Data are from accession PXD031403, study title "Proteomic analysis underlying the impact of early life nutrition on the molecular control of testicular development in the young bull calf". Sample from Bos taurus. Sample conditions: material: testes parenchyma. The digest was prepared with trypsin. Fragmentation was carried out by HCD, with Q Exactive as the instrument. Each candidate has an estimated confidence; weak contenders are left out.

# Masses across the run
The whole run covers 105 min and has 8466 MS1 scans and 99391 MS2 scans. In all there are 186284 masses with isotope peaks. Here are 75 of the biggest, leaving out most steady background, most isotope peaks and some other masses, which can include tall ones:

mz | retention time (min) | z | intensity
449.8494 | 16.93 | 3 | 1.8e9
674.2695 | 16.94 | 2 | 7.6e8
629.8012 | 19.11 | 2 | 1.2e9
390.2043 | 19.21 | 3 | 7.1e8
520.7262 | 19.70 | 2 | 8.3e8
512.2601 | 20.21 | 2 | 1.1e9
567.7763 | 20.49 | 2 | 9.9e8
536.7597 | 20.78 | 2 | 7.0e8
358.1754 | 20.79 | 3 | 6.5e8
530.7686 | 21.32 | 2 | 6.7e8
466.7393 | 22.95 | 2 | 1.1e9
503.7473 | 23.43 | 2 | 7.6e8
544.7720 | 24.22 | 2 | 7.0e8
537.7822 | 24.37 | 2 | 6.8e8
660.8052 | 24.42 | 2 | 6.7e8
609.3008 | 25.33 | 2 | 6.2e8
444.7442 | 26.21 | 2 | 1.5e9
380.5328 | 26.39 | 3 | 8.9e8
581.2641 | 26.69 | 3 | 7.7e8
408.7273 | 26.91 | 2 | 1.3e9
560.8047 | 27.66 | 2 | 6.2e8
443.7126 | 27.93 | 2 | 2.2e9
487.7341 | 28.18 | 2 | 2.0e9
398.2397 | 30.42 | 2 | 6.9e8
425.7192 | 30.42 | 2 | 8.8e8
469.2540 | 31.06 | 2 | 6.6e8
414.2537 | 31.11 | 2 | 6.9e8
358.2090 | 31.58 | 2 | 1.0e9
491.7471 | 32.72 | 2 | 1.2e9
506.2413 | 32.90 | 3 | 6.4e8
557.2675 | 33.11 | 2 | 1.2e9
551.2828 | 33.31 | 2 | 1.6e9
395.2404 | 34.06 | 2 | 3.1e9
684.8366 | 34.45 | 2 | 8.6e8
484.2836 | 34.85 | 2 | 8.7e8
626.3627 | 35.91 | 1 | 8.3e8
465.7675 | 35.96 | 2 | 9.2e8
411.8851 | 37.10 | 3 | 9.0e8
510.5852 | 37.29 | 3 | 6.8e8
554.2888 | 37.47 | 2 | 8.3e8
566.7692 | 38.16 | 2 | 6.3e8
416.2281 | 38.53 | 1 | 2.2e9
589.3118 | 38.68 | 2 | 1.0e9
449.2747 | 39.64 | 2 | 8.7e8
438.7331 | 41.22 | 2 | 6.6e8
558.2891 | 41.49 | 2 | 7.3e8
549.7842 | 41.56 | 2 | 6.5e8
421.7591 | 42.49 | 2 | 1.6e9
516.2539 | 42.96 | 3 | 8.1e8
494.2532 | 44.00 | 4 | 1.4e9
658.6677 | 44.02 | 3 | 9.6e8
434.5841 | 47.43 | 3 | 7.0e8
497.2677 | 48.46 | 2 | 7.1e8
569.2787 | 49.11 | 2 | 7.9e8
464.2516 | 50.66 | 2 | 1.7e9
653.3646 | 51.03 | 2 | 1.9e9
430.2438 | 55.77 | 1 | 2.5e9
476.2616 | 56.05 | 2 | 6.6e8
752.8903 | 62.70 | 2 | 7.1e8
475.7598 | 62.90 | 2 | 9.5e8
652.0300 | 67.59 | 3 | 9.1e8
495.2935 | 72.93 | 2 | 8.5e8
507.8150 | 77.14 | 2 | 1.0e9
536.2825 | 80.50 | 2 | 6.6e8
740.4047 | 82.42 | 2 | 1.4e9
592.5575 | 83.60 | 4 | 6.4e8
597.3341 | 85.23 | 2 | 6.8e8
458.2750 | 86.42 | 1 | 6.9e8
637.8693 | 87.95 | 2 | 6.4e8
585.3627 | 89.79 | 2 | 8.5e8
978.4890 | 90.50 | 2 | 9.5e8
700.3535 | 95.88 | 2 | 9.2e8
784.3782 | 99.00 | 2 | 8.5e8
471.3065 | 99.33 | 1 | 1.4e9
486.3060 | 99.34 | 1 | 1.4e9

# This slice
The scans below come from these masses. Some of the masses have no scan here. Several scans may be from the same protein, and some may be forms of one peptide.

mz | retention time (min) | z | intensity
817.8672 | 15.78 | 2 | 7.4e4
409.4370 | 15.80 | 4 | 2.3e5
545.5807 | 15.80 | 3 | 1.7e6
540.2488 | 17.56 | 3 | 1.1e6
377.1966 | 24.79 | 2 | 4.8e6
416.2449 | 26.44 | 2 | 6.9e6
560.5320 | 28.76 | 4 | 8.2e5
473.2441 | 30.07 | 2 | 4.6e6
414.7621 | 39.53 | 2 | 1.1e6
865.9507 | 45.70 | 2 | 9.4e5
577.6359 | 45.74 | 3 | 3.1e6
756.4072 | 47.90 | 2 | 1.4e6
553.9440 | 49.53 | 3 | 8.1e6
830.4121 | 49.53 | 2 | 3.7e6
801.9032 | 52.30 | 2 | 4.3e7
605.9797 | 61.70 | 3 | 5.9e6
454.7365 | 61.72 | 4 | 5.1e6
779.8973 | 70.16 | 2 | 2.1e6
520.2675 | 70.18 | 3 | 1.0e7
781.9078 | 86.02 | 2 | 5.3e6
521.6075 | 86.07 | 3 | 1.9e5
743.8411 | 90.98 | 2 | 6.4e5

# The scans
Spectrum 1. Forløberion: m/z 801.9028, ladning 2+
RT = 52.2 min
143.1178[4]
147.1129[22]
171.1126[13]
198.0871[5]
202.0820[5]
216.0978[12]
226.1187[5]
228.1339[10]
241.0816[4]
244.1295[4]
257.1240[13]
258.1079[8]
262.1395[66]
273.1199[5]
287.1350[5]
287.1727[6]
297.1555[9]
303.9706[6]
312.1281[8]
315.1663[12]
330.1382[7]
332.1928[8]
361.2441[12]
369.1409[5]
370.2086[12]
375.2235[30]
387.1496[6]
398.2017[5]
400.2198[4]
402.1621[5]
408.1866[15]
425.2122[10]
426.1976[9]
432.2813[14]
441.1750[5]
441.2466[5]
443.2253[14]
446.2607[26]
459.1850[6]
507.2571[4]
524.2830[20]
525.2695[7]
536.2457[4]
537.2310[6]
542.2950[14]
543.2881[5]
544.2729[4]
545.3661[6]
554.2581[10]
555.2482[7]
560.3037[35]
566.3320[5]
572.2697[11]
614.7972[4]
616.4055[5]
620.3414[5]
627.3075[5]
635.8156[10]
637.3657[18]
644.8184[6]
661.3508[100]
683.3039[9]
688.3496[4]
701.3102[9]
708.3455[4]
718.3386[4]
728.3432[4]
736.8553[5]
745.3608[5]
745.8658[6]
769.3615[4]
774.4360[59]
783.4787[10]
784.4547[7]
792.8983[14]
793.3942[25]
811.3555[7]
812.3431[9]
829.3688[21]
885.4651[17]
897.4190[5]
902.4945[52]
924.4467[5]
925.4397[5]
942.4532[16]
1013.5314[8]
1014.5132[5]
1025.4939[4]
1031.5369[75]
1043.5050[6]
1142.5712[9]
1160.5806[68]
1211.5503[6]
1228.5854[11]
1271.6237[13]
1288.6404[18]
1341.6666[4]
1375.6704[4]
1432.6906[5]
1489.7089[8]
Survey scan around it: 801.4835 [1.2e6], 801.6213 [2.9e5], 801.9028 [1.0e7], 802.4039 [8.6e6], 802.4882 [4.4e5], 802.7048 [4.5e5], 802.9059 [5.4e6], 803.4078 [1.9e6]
Possible peptides:
1) LGGSQEEQITNAIDK: 99%
Source protein: Transaldolase (TALDO1, Q2TBL6)
Peak annotations: y1 (147.1129) | y2 (262.1395) | y3 (375.2235) | y4 (446.2607) | y5 (560.3037) | y6 (661.3508) | y7 (774.4360) | y8 (902.4945) | y9 (1031.5369) | y10 (1160.5806) | y11 (1288.6404) | y11++ (644.8184) | y12 (1375.6704) | y13 (1432.6906) | y14 (1489.7089) | y14++ (745.3608) | b2 (171.1126) | b3 (228.1339) | b4 (315.1663) | b5 (443.2253) | b6 (572.2697) | b7 (701.3102) | b8 (829.3688) | b9 (942.4532) | b10 (1043.5050) | b12 (1228.5854) | b13 (1341.6666) | y2-H2O (244.1295) | y5-H2O (542.2950) | y8-NH3 (885.4651) | y9-H2O (1013.5314) | y9-NH3 (1014.5132) | y10-H2O (1142.5712) | y11-H2O++ (635.8156) | b4-H2O (297.1555) | b5-H2O (425.2122) | b5-NH3 (426.1976) | b6-H2O (554.2581) | b7-H2O (683.3039) | b8-H2O (811.3555) | b8-NH3 (812.3431) | b9-H2O (924.4467) | b10-H2O (1025.4939) | b12-NH3 (1211.5503) | a2 (143.1178) | a4 (287.1727) | a6 (544.2729) | prec-H2O++ (792.8983) | prec-NH3++ (793.3942) | internal SQ-H2O (198.0871) | internal GGS (202.0820) | internal SQ (216.0978) | internal QE (258.1079) | internal GSQ (273.1199) | internal TNA (287.1350) | internal GGSQ (330.1382) | internal QEE-H2O (369.1409) | internal QEE (387.1496) | internal ITNA (400.2198) | internal GSQE (402.1621) | y14++ M+1 (745.8658)

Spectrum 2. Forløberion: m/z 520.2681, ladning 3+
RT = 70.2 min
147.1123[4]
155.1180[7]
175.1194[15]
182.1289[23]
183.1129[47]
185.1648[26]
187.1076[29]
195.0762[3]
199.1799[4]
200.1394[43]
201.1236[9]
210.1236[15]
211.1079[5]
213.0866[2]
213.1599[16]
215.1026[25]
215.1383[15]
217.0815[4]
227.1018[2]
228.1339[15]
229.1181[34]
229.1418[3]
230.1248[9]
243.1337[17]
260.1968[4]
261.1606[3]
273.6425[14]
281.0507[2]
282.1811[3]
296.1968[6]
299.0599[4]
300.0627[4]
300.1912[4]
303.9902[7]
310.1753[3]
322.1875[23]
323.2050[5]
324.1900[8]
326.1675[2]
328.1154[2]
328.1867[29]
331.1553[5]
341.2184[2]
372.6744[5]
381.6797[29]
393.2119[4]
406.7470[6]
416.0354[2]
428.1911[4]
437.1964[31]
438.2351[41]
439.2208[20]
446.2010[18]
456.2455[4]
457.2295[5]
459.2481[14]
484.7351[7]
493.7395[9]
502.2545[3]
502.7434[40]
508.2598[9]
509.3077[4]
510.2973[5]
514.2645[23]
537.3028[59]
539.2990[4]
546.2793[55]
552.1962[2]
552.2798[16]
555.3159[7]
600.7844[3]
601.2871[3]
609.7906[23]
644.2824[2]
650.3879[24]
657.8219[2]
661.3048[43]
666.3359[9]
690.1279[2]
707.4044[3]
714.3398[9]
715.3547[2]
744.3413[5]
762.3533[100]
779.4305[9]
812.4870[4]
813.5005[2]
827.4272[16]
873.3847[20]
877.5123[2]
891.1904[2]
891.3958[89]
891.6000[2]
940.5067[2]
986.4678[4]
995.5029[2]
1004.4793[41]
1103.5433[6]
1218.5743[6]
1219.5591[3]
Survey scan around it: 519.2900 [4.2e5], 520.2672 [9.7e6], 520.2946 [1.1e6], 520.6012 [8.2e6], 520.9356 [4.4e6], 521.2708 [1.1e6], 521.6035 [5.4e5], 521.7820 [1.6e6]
Possible peptides:
1) QVIDVLETDSHFR: 99%
Source protein: Nucleobindin 2 (NUCB2, F6Q8A8)
Peak annotations: y1 (175.1194) | y2 (322.1875) | y3 (459.2481) | y3++ (230.1248) | y4 (546.2793) | y4++ (273.6425) | y5 (661.3048) | y5++ (331.1553) | y6 (762.3533) | y6++ (381.6797) | y7 (891.3958) | y7++ (446.2010) | y8 (1004.4793) | y8++ (502.7434) | y9 (1103.5433) | y9++ (552.2798) | y10 (1218.5743) | y10++ (609.7906) | y11++ (666.3359) | b2 (228.1339) | b3 (341.2184) | b4 (456.2455) | b5 (555.3159) | y5-NH3 (644.2824) | y6-H2O (744.3413) | y6-H2O++ (372.6744) | y7-H2O (873.3847) | y7-H2O++ (437.1964) | y8-H2O (986.4678) | y8-H2O++ (493.7395) | y10-H2O++ (600.7844) | y11-NH3++ (657.8219) | b2-H2O (210.1236) | b2-NH3 (211.1079) | b3-H2O (323.2050) | b3-NH3 (324.1900) | b4-H2O (438.2351) | b4-NH3 (439.2208) | b5-H2O (537.3028) | b6-H2O (650.3879) | b7-H2O (779.4305) | b9-H2O (995.5029) | a2 (200.1394) | prec-H2O+++ (514.2645) | internal VI-CO (185.1648) | internal DV-CO (187.1076) | internal ID-CO (201.1236) | internal VI (213.1599) | internal DV (215.1026) | internal LE-CO (215.1383) | internal TD (217.0815) | internal ID (229.1181) | internal LE (243.1337) | internal VID (328.1867) | internal DVLE (457.2295) | y10-H2O++ M+1 (601.2871)

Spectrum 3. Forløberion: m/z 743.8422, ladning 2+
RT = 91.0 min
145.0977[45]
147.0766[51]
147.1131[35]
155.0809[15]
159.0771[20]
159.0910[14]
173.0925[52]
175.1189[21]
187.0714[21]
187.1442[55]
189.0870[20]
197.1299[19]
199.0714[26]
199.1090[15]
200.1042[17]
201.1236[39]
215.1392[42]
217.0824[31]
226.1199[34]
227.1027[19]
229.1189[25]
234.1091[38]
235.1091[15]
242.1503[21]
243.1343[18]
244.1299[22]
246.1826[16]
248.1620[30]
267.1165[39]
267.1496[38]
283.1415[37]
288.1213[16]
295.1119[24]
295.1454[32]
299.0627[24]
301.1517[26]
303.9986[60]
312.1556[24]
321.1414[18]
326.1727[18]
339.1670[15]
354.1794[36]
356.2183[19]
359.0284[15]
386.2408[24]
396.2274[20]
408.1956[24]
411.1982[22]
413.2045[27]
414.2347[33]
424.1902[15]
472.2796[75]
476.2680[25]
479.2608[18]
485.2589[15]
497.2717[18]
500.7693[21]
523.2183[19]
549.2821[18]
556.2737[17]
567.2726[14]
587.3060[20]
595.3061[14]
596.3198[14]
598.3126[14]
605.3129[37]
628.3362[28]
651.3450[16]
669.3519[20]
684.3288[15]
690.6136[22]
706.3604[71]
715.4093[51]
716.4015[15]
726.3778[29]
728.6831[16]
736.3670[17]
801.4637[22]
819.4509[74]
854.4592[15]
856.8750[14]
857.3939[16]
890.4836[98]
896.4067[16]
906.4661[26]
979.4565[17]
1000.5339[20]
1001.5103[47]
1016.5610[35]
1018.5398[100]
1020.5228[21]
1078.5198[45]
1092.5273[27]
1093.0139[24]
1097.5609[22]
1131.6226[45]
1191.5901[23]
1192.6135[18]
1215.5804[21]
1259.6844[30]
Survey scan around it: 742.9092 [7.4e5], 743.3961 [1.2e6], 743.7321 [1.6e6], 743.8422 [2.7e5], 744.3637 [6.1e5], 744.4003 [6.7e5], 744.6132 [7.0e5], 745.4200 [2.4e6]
Possible peptides:
1) IDFDSVSSIMASSQ: 45%
Source protein: Eukaryotic translation initiation factor 3 subunit K (EIF3K, Q3T0V3), if the peptide is right
Peak annotations: y1 (147.0766) | y2 (234.1091) | y3 (321.1414) | y5 (523.2183) | b2 (229.1189) | y2-NH3 (217.0824) | a2 (201.1236)
Likely co-fragmented peptide: M(+15.99)FLGDAVDVFEAR [z=2] - y1 (175.1189) | b2 (295.1119) | b3 (408.1956) | y6 (736.3670) | y8 (906.4661) | y10 (1078.5198)

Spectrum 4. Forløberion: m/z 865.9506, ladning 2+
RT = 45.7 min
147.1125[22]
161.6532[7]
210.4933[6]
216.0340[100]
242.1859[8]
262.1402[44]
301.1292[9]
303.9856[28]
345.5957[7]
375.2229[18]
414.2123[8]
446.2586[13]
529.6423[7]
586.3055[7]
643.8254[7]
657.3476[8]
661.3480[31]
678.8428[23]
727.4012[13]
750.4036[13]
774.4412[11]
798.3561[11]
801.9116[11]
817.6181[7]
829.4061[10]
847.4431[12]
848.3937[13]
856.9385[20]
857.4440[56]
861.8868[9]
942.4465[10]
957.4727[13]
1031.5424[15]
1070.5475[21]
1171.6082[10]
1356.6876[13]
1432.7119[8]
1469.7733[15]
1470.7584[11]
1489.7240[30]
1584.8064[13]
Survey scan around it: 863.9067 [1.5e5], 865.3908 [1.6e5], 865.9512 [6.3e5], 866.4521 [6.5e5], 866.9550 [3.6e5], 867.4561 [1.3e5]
Relative to scan 1, this peptide measures about 128.10 Da heavier. Shared peaks include that scan's y2, y3, y4, y6, y7, y9, y13 and y14. Shifted by that mass: that scan's b7 to 829.4061 (b8 here), b8 to 957.4727 (b9 here), b9 to 1070.5475 (b10 here), b10 to 1171.6082 (b11 here), b12 to 1356.6876 (b13 here).
Possible peptides:
1) KLGGSQEEQITNAIDK: 99%
Source protein: Transaldolase (TALDO1, Q2TBL6)
Peak annotations: y1 (147.1125) | y2 (262.1402) | y3 (375.2229) | y4 (446.2586) | y6 (661.3480) | y7 (774.4412) | y9 (1031.5424) | y13 (1432.7119) | y14 (1489.7240) | y15++ (801.9116) | b2 (242.1859) | b8 (829.4061) | b9 (957.4727) | b10 (1070.5475) | b11 (1171.6082) | b11++ (586.3055) | b13 (1356.6876) | b13++ (678.8428) | b14 (1469.7733) | b15 (1584.8064) | prec-H2O++ (856.9385) | prec-NH3++ (857.4440)

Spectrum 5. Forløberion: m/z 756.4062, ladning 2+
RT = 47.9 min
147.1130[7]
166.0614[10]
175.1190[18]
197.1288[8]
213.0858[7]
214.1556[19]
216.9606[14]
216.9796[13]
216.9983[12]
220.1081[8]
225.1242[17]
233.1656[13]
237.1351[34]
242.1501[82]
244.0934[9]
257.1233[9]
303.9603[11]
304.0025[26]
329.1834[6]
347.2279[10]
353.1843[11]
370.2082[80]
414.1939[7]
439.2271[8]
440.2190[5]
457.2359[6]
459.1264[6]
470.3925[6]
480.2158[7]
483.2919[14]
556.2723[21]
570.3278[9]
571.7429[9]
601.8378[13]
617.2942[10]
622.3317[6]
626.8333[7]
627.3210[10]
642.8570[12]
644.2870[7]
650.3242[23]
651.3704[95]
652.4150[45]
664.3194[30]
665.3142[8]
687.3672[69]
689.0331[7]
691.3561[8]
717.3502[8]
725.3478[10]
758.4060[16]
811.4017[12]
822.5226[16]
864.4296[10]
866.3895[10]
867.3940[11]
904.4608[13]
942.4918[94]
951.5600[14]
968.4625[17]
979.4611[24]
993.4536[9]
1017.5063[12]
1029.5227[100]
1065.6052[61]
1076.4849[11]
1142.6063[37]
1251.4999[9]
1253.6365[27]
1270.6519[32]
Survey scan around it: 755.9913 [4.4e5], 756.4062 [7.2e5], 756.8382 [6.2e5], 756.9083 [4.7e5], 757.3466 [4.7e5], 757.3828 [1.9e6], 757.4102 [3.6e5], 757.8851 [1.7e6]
Possible peptides:
1) LQQISPSAPGGESKI: 99%
Source protein: Nucleobindin 2 (NUCB2, F6Q8A8)
Peak annotations: y3 (347.2279) | y7 (687.3672) | y8 (758.4060) | y10 (942.4918) | y11 (1029.5227) | y12 (1142.6063) | y13 (1270.6519) | b2 (242.1501) | b3 (370.2082) | b4 (483.2919) | b5 (570.3278) | y13-NH3 (1253.6365) | y13-H2O++ (626.8333) | y13-NH3++ (627.3210) | y14-NH3++ (691.3561) | b2-NH3 (225.1242) | b3-NH3 (353.1843) | a2 (214.1556) | internal GGE (244.0934) | internal QQ (257.1233) | internal QIS (329.1834) | internal PGGESK (556.2723)

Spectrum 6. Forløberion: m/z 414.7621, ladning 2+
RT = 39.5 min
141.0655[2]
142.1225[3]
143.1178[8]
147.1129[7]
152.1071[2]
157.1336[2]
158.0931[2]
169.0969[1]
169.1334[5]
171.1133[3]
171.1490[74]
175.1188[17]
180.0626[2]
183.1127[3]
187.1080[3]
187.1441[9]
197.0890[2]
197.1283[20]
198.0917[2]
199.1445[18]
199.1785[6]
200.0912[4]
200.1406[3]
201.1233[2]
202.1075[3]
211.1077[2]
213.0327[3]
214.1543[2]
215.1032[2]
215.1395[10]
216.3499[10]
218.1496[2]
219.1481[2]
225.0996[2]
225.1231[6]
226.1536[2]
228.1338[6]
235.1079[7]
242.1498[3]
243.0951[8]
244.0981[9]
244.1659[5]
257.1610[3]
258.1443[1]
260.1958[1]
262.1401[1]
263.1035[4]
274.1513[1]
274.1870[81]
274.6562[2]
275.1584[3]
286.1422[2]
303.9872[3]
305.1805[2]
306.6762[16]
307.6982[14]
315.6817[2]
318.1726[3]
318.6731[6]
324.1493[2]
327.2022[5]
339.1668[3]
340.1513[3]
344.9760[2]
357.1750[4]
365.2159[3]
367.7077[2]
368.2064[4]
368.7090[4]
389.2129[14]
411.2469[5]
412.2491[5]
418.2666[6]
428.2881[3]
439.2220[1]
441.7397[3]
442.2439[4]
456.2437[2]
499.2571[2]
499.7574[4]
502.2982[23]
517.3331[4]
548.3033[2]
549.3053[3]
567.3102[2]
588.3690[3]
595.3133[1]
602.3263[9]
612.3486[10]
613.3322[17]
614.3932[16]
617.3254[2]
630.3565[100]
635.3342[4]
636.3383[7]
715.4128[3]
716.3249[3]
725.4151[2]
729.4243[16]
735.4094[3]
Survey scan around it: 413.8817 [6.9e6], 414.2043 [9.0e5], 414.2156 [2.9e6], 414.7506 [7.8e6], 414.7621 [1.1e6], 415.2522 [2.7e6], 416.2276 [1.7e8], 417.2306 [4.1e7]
Possible peptides:
1) LTPVLSAK: 90%
Source protein: Transaldolase (TALDO1, Q2TBL6)
Peak annotations: y1 (147.1129) | y2 (218.1496) | y3 (305.1805) | y4 (418.2666) | y5 (517.3331) | y6 (614.3932) | y6++ (307.6982) | b2 (215.1395) | y2-H2O (200.1406) | y2-NH3 (201.1233) | b2-H2O (197.1283) | a2 (187.1441)
Likely co-fragmented peptide: VVQLDVR [z=2] - y1 (175.1188) | b2 (199.1445) | y2 (274.1870) | b3 (327.2022) | y3 (389.2129) | y4 (502.2982) | y5 (630.3565) | y6 (729.4243)

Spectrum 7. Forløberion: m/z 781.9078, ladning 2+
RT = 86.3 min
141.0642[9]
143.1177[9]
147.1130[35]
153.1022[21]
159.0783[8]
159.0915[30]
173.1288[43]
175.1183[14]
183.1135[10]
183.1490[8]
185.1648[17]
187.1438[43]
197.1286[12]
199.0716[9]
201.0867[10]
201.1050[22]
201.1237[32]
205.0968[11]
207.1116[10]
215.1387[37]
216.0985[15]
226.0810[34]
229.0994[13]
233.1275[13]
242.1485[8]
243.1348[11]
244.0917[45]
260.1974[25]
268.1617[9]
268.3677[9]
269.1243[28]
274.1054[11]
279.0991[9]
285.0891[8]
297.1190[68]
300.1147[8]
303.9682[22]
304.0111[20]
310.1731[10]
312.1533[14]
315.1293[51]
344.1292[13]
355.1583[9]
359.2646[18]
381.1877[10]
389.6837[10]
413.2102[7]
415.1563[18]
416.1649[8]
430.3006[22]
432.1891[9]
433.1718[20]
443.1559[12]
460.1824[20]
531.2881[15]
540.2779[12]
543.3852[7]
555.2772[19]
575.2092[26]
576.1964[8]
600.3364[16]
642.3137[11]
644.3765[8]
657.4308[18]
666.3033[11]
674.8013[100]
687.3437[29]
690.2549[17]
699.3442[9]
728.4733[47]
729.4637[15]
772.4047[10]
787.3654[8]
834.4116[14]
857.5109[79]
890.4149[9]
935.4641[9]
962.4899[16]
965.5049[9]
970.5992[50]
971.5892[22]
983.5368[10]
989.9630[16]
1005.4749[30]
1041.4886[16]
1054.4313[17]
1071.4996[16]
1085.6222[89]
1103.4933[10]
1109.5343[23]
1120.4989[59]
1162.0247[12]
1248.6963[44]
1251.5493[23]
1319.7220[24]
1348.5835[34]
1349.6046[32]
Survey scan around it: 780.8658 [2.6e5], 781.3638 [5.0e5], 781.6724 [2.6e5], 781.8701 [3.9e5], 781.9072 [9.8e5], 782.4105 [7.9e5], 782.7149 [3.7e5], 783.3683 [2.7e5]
Possible peptides:
1) ENAYDLEANLAVLK: 99%
Source protein: Eukaryotic translation initiation factor 3 subunit K (EIF3K, Q3T0V3)
Peak annotations: y1 (147.1130) | y2 (260.1974) | y3 (359.2646) | y4 (430.3006) | y5 (543.3852) | y6 (657.4308) | y7 (728.4733) | y8 (857.5109) | y9 (970.5992) | y10 (1085.6222) | y11 (1248.6963) | y12 (1319.7220) | b2 (244.0917) | b3 (315.1293) | b2-H2O (226.0810) | b3-H2O (297.1190) | b4-H2O (460.1824) | b5-H2O (575.2092) | b5-NH3 (576.1964) | a2 (216.0985)
Likely co-fragmented peptide: TIPMDGNFFTYTR [z=2] - y1 (175.1183) | b2 (215.1387) | y4 (540.2779) | y5 (687.3437) | y6 (834.4116) | y8 (1005.4749) | y10 (1251.5493)

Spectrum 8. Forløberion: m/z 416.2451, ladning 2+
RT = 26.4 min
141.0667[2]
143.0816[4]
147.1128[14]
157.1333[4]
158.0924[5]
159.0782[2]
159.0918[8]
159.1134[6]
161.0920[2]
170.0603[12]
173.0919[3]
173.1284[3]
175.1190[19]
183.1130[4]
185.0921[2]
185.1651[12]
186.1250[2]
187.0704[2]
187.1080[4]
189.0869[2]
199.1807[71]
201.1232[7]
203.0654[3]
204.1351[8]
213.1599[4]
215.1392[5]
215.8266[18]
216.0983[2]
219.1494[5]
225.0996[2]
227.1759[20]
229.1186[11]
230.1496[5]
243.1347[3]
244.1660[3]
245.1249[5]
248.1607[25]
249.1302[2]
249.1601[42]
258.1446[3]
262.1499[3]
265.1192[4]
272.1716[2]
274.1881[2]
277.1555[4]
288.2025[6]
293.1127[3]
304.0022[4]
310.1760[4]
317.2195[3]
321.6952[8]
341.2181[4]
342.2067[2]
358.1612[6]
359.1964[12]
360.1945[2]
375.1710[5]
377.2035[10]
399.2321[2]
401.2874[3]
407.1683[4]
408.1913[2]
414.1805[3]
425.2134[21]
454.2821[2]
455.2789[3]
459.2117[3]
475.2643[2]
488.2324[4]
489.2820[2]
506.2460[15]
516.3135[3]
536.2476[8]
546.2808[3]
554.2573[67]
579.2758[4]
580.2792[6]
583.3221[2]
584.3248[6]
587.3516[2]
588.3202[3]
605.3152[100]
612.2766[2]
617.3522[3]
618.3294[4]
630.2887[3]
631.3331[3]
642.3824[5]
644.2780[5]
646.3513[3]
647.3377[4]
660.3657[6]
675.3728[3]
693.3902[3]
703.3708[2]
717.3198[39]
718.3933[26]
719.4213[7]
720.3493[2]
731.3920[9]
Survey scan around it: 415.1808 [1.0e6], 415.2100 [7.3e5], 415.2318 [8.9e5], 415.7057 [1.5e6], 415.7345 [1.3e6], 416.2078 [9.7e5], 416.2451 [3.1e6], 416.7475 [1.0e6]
Possible peptides:
1) IIVEETK: 99%
Source protein: Rho guanine nucleotide exchange factor 7 (ARHGEF7, F1MBM9)
Peak annotations: y1 (147.1128) | y2 (248.1607) | y3 (377.2035) | y4 (506.2460) | y5 (605.3152) | y6 (718.3933) | b2 (227.1759) | b5 (584.3248) | y2-H2O (230.1496) | y3-H2O (359.1964) | y4-H2O (488.2324) | a2 (199.1807) | internal VEE (358.1612) | internal VEET (459.2117)

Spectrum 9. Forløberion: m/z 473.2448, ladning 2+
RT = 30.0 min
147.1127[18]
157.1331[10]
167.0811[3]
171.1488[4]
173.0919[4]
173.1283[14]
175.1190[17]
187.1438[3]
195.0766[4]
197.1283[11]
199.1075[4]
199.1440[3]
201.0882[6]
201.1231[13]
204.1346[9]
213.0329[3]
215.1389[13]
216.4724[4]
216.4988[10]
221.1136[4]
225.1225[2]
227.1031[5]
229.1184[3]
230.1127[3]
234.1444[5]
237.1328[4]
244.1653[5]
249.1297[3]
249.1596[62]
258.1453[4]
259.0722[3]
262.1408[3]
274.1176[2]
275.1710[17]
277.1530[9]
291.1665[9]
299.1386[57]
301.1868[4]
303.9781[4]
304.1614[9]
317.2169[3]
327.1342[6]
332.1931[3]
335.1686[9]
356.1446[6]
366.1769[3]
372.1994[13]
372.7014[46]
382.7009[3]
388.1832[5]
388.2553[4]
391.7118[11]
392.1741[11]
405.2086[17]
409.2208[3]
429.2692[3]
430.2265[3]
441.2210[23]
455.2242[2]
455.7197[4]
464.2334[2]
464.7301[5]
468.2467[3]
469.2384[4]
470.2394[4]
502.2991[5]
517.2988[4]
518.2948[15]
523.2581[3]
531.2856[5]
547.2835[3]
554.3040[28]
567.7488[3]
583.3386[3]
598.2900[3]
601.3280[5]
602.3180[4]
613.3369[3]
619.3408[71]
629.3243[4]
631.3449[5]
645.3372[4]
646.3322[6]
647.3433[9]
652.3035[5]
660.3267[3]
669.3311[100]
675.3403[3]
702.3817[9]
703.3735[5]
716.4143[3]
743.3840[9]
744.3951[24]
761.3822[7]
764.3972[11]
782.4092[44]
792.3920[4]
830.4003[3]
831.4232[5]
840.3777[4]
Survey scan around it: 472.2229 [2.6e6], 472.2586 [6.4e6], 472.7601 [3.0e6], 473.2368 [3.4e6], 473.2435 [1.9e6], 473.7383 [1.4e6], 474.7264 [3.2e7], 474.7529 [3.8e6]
Possible peptides:
1) YLDIHER: 99%
Source protein: Mitochondrial import inner membrane translocase subunit Tim10 (TIMM10, Q2NKR1)
Peak annotations: y1 (175.1190) | y2 (304.1614) | y3 (441.2210) | y4 (554.3040) | y5 (669.3311) | y5++ (335.1686) | y6 (782.4092) | y6++ (391.7118) | b2 (277.1530) | y5-NH3 (652.3035) | y6-H2O (764.3972) | y6-H2O++ (382.7009) | a2 (249.1596) | prec-H2O++ (464.2334) | prec-NH3++ (464.7301) | internal DIH (366.1769)

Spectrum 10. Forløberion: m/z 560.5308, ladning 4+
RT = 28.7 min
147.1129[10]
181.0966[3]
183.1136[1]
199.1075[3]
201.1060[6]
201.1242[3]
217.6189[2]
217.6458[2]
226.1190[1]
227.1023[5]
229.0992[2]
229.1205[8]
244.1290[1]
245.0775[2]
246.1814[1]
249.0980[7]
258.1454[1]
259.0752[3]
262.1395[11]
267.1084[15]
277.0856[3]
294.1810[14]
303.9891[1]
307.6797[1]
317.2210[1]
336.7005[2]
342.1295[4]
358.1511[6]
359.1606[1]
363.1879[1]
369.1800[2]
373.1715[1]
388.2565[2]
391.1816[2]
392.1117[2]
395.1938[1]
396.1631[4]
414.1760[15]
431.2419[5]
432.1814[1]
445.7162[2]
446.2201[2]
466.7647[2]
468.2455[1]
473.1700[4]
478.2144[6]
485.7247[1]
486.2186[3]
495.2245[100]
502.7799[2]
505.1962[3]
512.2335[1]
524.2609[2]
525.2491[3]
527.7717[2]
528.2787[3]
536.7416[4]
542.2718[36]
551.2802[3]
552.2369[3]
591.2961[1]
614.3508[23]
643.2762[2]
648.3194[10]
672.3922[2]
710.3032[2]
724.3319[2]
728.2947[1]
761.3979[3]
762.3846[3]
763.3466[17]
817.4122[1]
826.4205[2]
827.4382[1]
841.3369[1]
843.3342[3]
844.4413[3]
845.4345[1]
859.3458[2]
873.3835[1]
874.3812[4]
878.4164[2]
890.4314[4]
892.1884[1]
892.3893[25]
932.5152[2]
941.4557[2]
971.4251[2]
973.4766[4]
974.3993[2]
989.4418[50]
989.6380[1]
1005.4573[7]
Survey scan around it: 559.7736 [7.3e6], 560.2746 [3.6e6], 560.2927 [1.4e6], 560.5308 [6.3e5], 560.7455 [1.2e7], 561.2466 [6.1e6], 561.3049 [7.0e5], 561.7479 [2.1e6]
Possible peptides:
1) VREEELSHHSSSSTPLVTDK at M+1: 35%
Source protein: POM121 transmembrane nucleoporin C (POM121C, E1BG57), if the peptide is right
Peak annotations: y1 (147.1129) | y2 (262.1395) | y3 (363.1879) | y6 (672.3922) | y6++ (336.7005) | y2-H2O (244.1290) | b13-H2O++ (724.3319)

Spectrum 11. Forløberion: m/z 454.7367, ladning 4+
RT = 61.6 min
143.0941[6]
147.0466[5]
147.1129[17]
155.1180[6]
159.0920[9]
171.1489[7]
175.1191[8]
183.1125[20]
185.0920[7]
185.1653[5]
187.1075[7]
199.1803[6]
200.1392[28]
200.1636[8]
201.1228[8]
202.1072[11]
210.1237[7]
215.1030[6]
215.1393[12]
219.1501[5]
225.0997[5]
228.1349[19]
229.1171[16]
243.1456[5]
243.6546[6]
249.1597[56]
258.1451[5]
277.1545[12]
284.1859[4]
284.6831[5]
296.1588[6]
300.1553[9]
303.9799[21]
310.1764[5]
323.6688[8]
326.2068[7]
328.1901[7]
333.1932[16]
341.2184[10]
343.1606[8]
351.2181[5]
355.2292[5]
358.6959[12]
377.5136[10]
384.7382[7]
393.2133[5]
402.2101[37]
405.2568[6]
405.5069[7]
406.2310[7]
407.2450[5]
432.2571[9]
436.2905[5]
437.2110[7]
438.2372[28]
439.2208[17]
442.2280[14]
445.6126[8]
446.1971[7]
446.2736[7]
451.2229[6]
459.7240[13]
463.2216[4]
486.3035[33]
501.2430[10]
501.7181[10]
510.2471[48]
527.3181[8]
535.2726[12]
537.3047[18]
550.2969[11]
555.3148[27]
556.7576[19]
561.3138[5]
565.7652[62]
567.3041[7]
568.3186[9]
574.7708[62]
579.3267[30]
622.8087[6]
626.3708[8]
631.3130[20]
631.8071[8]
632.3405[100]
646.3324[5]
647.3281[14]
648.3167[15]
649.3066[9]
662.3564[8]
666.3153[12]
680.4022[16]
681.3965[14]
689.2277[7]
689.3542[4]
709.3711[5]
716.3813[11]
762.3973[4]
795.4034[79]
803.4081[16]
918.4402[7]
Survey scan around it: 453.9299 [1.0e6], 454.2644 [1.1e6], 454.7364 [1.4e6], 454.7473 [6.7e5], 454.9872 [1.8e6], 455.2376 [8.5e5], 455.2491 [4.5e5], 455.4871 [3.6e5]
Against scan 2, this peptide measures about 257.14 Da heavier. The peaks in common include scan 2's b2, b3 and b5. Shifted by that mass, divided by the ion's charge: that scan's y1 to 432.2571 (y3 here), y2 to 579.3267 (y4 here), y3 to 716.3813 (y5 here), y3++ to 358.6959 (y5++ here), y4 to 803.4081 (y6 here).
Possible peptides:
1) QVIDVLETDSHFREK: 99%
Source protein: Nucleobindin 2 (NUCB2, F6Q8A8)
Peak annotations: y1 (147.1129) | y3 (432.2571) | y4 (579.3267) | y5 (716.3813) | y5++ (358.6959) | y6 (803.4081) | y6++ (402.2101) | y7 (918.4402) | y7++ (459.7240) | y8++ (510.2471) | y9++ (574.7708) | y10++ (631.3130) | b2 (228.1349) | b3 (341.2184) | b5 (555.3148) | y2-H2O (258.1451) | y4-H2O (561.3138) | y8-H2O++ (501.2430) | y9-H2O++ (565.7652) | b2-H2O (210.1237) | b4-H2O (438.2372) | b4-NH3 (439.2208) | b5-H2O (537.3047) | a2 (200.1392) | a5 (527.3181)

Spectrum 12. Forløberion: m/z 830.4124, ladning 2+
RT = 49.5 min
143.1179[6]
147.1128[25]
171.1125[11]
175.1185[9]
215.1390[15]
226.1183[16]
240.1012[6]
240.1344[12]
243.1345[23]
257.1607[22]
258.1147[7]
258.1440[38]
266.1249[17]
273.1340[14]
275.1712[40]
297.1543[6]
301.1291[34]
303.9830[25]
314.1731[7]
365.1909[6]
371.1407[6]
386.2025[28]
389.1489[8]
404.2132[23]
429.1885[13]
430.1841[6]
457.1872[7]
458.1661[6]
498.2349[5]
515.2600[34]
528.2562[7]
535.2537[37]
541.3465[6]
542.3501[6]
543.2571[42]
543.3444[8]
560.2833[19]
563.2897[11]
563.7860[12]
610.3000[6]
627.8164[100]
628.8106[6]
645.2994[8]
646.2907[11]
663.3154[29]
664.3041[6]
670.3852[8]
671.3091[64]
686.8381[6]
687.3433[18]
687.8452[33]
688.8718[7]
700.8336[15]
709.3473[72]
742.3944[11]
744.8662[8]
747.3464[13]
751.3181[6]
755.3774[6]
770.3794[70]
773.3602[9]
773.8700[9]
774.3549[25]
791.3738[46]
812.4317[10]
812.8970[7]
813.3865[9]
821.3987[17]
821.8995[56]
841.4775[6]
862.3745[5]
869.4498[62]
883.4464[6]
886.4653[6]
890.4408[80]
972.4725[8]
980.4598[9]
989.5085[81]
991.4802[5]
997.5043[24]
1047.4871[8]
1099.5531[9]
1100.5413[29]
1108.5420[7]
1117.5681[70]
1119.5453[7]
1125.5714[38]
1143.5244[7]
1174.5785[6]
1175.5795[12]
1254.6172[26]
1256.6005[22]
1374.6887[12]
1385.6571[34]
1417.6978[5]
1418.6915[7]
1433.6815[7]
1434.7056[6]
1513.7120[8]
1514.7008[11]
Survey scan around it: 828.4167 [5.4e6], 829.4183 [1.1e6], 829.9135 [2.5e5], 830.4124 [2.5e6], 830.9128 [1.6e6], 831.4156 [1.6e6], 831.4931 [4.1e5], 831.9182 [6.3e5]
Possible peptides:
1) LEYHQVVQQMEQK: 99%
Source protein: Nucleobindin 2 (NUCB2, F6Q8A8)
Peak annotations: y1 (147.1128) | y2 (275.1712) | y3 (404.2132) | y4 (535.2537) | y5 (663.3154) | y6 (791.3738) | y7 (890.4408) | y8 (989.5085) | y9 (1117.5681) | y10 (1254.6172) | y10++ (627.8164) | y11 (1417.6978) | y11++ (709.3473) | y12++ (773.8700) | b2 (243.1345) | b4 (543.2571) | b5 (671.3091) | b6 (770.3794) | b7 (869.4498) | b8 (997.5043) | b9 (1125.5714) | b9++ (563.2897) | b10 (1256.6005) | b10++ (628.8106) | b11 (1385.6571) | b12 (1513.7120) | y2-H2O (257.1607) | y2-NH3 (258.1440) | y3-H2O (386.2025) | y5-H2O (645.2994) | y5-NH3 (646.2907) | y6-H2O (773.3602) | y6-NH3 (774.3549) | y8-NH3 (972.4725) | y9-H2O (1099.5531) | y9-NH3 (1100.5413) | y11-NH3++ (700.8336) | b9-NH3 (1108.5420) | a2 (215.1390) | a4 (515.2600) | prec-H2O++ (821.3987) | prec-NH3++ (821.8995) | internal HQ (266.1249) | internal YH-CO (273.1340) | internal YH (301.1291) | internal HQV (365.1909) | internal QME-H2O (371.1407) | internal QME (389.1489) | internal YHQ (429.1885) | internal YHQV (528.2562) | b9++ M+1 (563.7860) | y11 M+1 (1418.6915)

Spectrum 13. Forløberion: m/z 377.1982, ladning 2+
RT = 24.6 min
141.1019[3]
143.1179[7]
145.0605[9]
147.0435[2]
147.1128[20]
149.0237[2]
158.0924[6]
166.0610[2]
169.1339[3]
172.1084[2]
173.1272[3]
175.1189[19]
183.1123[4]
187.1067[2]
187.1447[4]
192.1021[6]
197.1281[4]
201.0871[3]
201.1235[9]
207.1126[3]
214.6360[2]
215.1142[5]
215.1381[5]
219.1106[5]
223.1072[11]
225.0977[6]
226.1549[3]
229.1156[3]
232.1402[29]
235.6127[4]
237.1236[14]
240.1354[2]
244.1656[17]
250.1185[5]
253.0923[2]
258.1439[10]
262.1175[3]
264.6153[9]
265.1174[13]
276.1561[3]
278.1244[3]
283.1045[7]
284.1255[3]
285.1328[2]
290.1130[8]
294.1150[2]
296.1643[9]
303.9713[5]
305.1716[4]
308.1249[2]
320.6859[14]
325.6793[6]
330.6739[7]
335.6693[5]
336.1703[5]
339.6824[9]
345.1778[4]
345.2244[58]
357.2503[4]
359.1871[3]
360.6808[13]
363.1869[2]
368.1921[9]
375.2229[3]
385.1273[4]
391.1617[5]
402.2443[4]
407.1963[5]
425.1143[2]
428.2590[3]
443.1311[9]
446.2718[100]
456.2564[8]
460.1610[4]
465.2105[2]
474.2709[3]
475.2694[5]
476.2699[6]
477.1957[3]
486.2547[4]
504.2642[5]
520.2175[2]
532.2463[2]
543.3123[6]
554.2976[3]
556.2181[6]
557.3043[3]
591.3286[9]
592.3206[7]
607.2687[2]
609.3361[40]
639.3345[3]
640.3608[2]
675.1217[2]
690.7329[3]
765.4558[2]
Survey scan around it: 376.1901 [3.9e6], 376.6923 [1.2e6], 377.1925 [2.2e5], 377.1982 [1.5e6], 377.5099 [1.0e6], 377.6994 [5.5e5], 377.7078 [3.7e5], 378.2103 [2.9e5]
Possible peptides:
1) GSYTIGR: 98%
Source protein: Potassium channel tetramerization domain containing 12 (KCTD12, A0AAA9SG32)
Peak annotations: y1 (175.1189) | y2 (232.1402) | y3 (345.2244) | y4 (446.2718) | y5 (609.3361) | y5++ (305.1716) | b2 (145.0605) | b3 (308.1249) | y1-NH3 (158.0924) | y2-NH3 (215.1142) | y4-H2O (428.2590) | y4-H2O++ (214.6360) | y5-H2O (591.3286) | y5-H2O++ (296.1643) | y6-H2O++ (339.6824) | b3-H2O (290.1130) | b4-H2O (391.1617) | prec-H2O++ (368.1921) | internal TI-CO (187.1447) | internal TI-H2O (197.1281) | internal TI (215.1381) | internal YT-CO (237.1236) | internal YT (265.1174)

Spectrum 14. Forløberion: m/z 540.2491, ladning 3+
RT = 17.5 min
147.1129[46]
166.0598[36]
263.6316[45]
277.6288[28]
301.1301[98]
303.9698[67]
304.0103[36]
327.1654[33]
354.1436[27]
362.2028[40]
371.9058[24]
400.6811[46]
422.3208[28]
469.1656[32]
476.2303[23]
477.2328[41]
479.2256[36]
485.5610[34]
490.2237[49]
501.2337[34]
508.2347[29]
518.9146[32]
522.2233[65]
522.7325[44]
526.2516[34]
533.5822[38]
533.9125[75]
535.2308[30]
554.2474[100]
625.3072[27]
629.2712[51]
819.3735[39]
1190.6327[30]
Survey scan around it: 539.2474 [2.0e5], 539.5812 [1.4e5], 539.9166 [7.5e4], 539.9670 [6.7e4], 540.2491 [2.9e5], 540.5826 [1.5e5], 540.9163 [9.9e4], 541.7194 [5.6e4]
Possible peptides:
1) MREHVM(+15.99)NEVDTNK: 99%
Source protein: Nucleobindin 2 (NUCB2, F6Q8A8)
Peak annotations: y1 (147.1129) | y3 (362.2028) | y4 (477.2328) | b4 (554.2474) | b4++ (277.6288) | b5++ (327.1654) | b6++ (400.6811) | b8++ (522.2233) | b10++ (629.2712) | a4 (526.2516) | prec-CH4SO+++ (518.9146)

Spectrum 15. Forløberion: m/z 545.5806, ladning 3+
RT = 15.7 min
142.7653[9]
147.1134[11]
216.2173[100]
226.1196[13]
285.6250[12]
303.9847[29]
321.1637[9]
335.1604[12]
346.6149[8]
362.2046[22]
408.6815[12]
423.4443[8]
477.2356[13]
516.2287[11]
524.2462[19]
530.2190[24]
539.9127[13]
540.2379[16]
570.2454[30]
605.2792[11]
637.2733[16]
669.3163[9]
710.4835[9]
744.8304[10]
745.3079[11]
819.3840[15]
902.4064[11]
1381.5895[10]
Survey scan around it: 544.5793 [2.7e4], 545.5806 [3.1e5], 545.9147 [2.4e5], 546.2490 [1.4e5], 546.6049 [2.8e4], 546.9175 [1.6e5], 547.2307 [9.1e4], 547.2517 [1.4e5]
Compared with scan 14, the neutral mass is about 15.99 Da heavier. Shared peaks include scan 14's y1, y3 and y4. Moved by the same mass, divided by the ion's charge: that scan's b4 to 570.2454, b4++ to 285.6250, b5++ to 335.1604, b6++ to 408.6815, b8++ to 530.2190.
Possible peptides:
1) M(+15.99)REHVM(+15.99)NEVDTNK: 99%
Source protein: Nucleobindin 2 (NUCB2, F6Q8A8)
Peak annotations: y1 (147.1134) | y3 (362.2046) | y4 (477.2356) | y7 (819.3840) | b4 (570.2454) | b4++ (285.6250) | b5 (669.3163) | b5++ (335.1604) | b6++ (408.6815) | b8++ (530.2190) | b10++ (637.2733) | y9-H2O++ (524.2462) | prec-NH3+++ (539.9127)

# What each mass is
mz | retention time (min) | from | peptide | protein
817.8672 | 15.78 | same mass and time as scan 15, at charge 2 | M(+15.99)REHVM(+15.99)NEVDTNK | NUCB2
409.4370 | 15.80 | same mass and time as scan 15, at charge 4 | M(+15.99)REHVM(+15.99)NEVDTNK | NUCB2
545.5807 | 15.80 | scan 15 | M(+15.99)REHVM(+15.99)NEVDTNK | NUCB2
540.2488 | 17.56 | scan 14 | MREHVM(+15.99)NEVDTNK | NUCB2
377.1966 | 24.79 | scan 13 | GSYTIGR | KCTD12
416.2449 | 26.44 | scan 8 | IIVEETK | ARHGEF7
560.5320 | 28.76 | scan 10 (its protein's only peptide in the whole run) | VREEELSHHSSSSTPLVTDK at M+1 (only a guess) | POM121C, if the peptide is right (rests on one peptide)
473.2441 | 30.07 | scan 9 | YLDIHER | TIMM10
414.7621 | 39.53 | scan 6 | LTPVLSAK | TALDO1
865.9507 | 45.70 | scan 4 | KLGGSQEEQITNAIDK | TALDO1
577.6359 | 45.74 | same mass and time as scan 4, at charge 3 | KLGGSQEEQITNAIDK | TALDO1
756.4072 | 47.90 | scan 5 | LQQISPSAPGGESKI | NUCB2
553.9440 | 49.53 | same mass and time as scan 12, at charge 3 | LEYHQVVQQMEQK | NUCB2
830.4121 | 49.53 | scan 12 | LEYHQVVQQMEQK | NUCB2
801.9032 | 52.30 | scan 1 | LGGSQEEQITNAIDK | TALDO1
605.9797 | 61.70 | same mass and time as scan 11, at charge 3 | QVIDVLETDSHFREK | NUCB2
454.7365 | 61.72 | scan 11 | QVIDVLETDSHFREK | NUCB2
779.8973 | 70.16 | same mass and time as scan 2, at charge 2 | QVIDVLETDSHFR | NUCB2
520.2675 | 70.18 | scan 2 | QVIDVLETDSHFR | NUCB2
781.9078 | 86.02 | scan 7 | ENAYDLEANLAVLK | EIF3K
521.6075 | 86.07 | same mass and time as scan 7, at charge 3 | ENAYDLEANLAVLK | EIF3K
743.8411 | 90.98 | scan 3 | IDFDSVSSIMASSQ (only a guess) | EIF3K, if the peptide is right

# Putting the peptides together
- Scans 1, 4 and 6: 3 peptides of Transaldolase (TALDO1, Q2TBL6). These scans cover residues 71-86 and 270-277 of its 337 residues.
- Scans 2, 5, 11, 12, 14 and 15: 5 peptides of Nucleobindin 2 (NUCB2, F6Q8A8). These scans cover residues 74-88, 311-323, 401-413 and 415-429 of its 429 residues.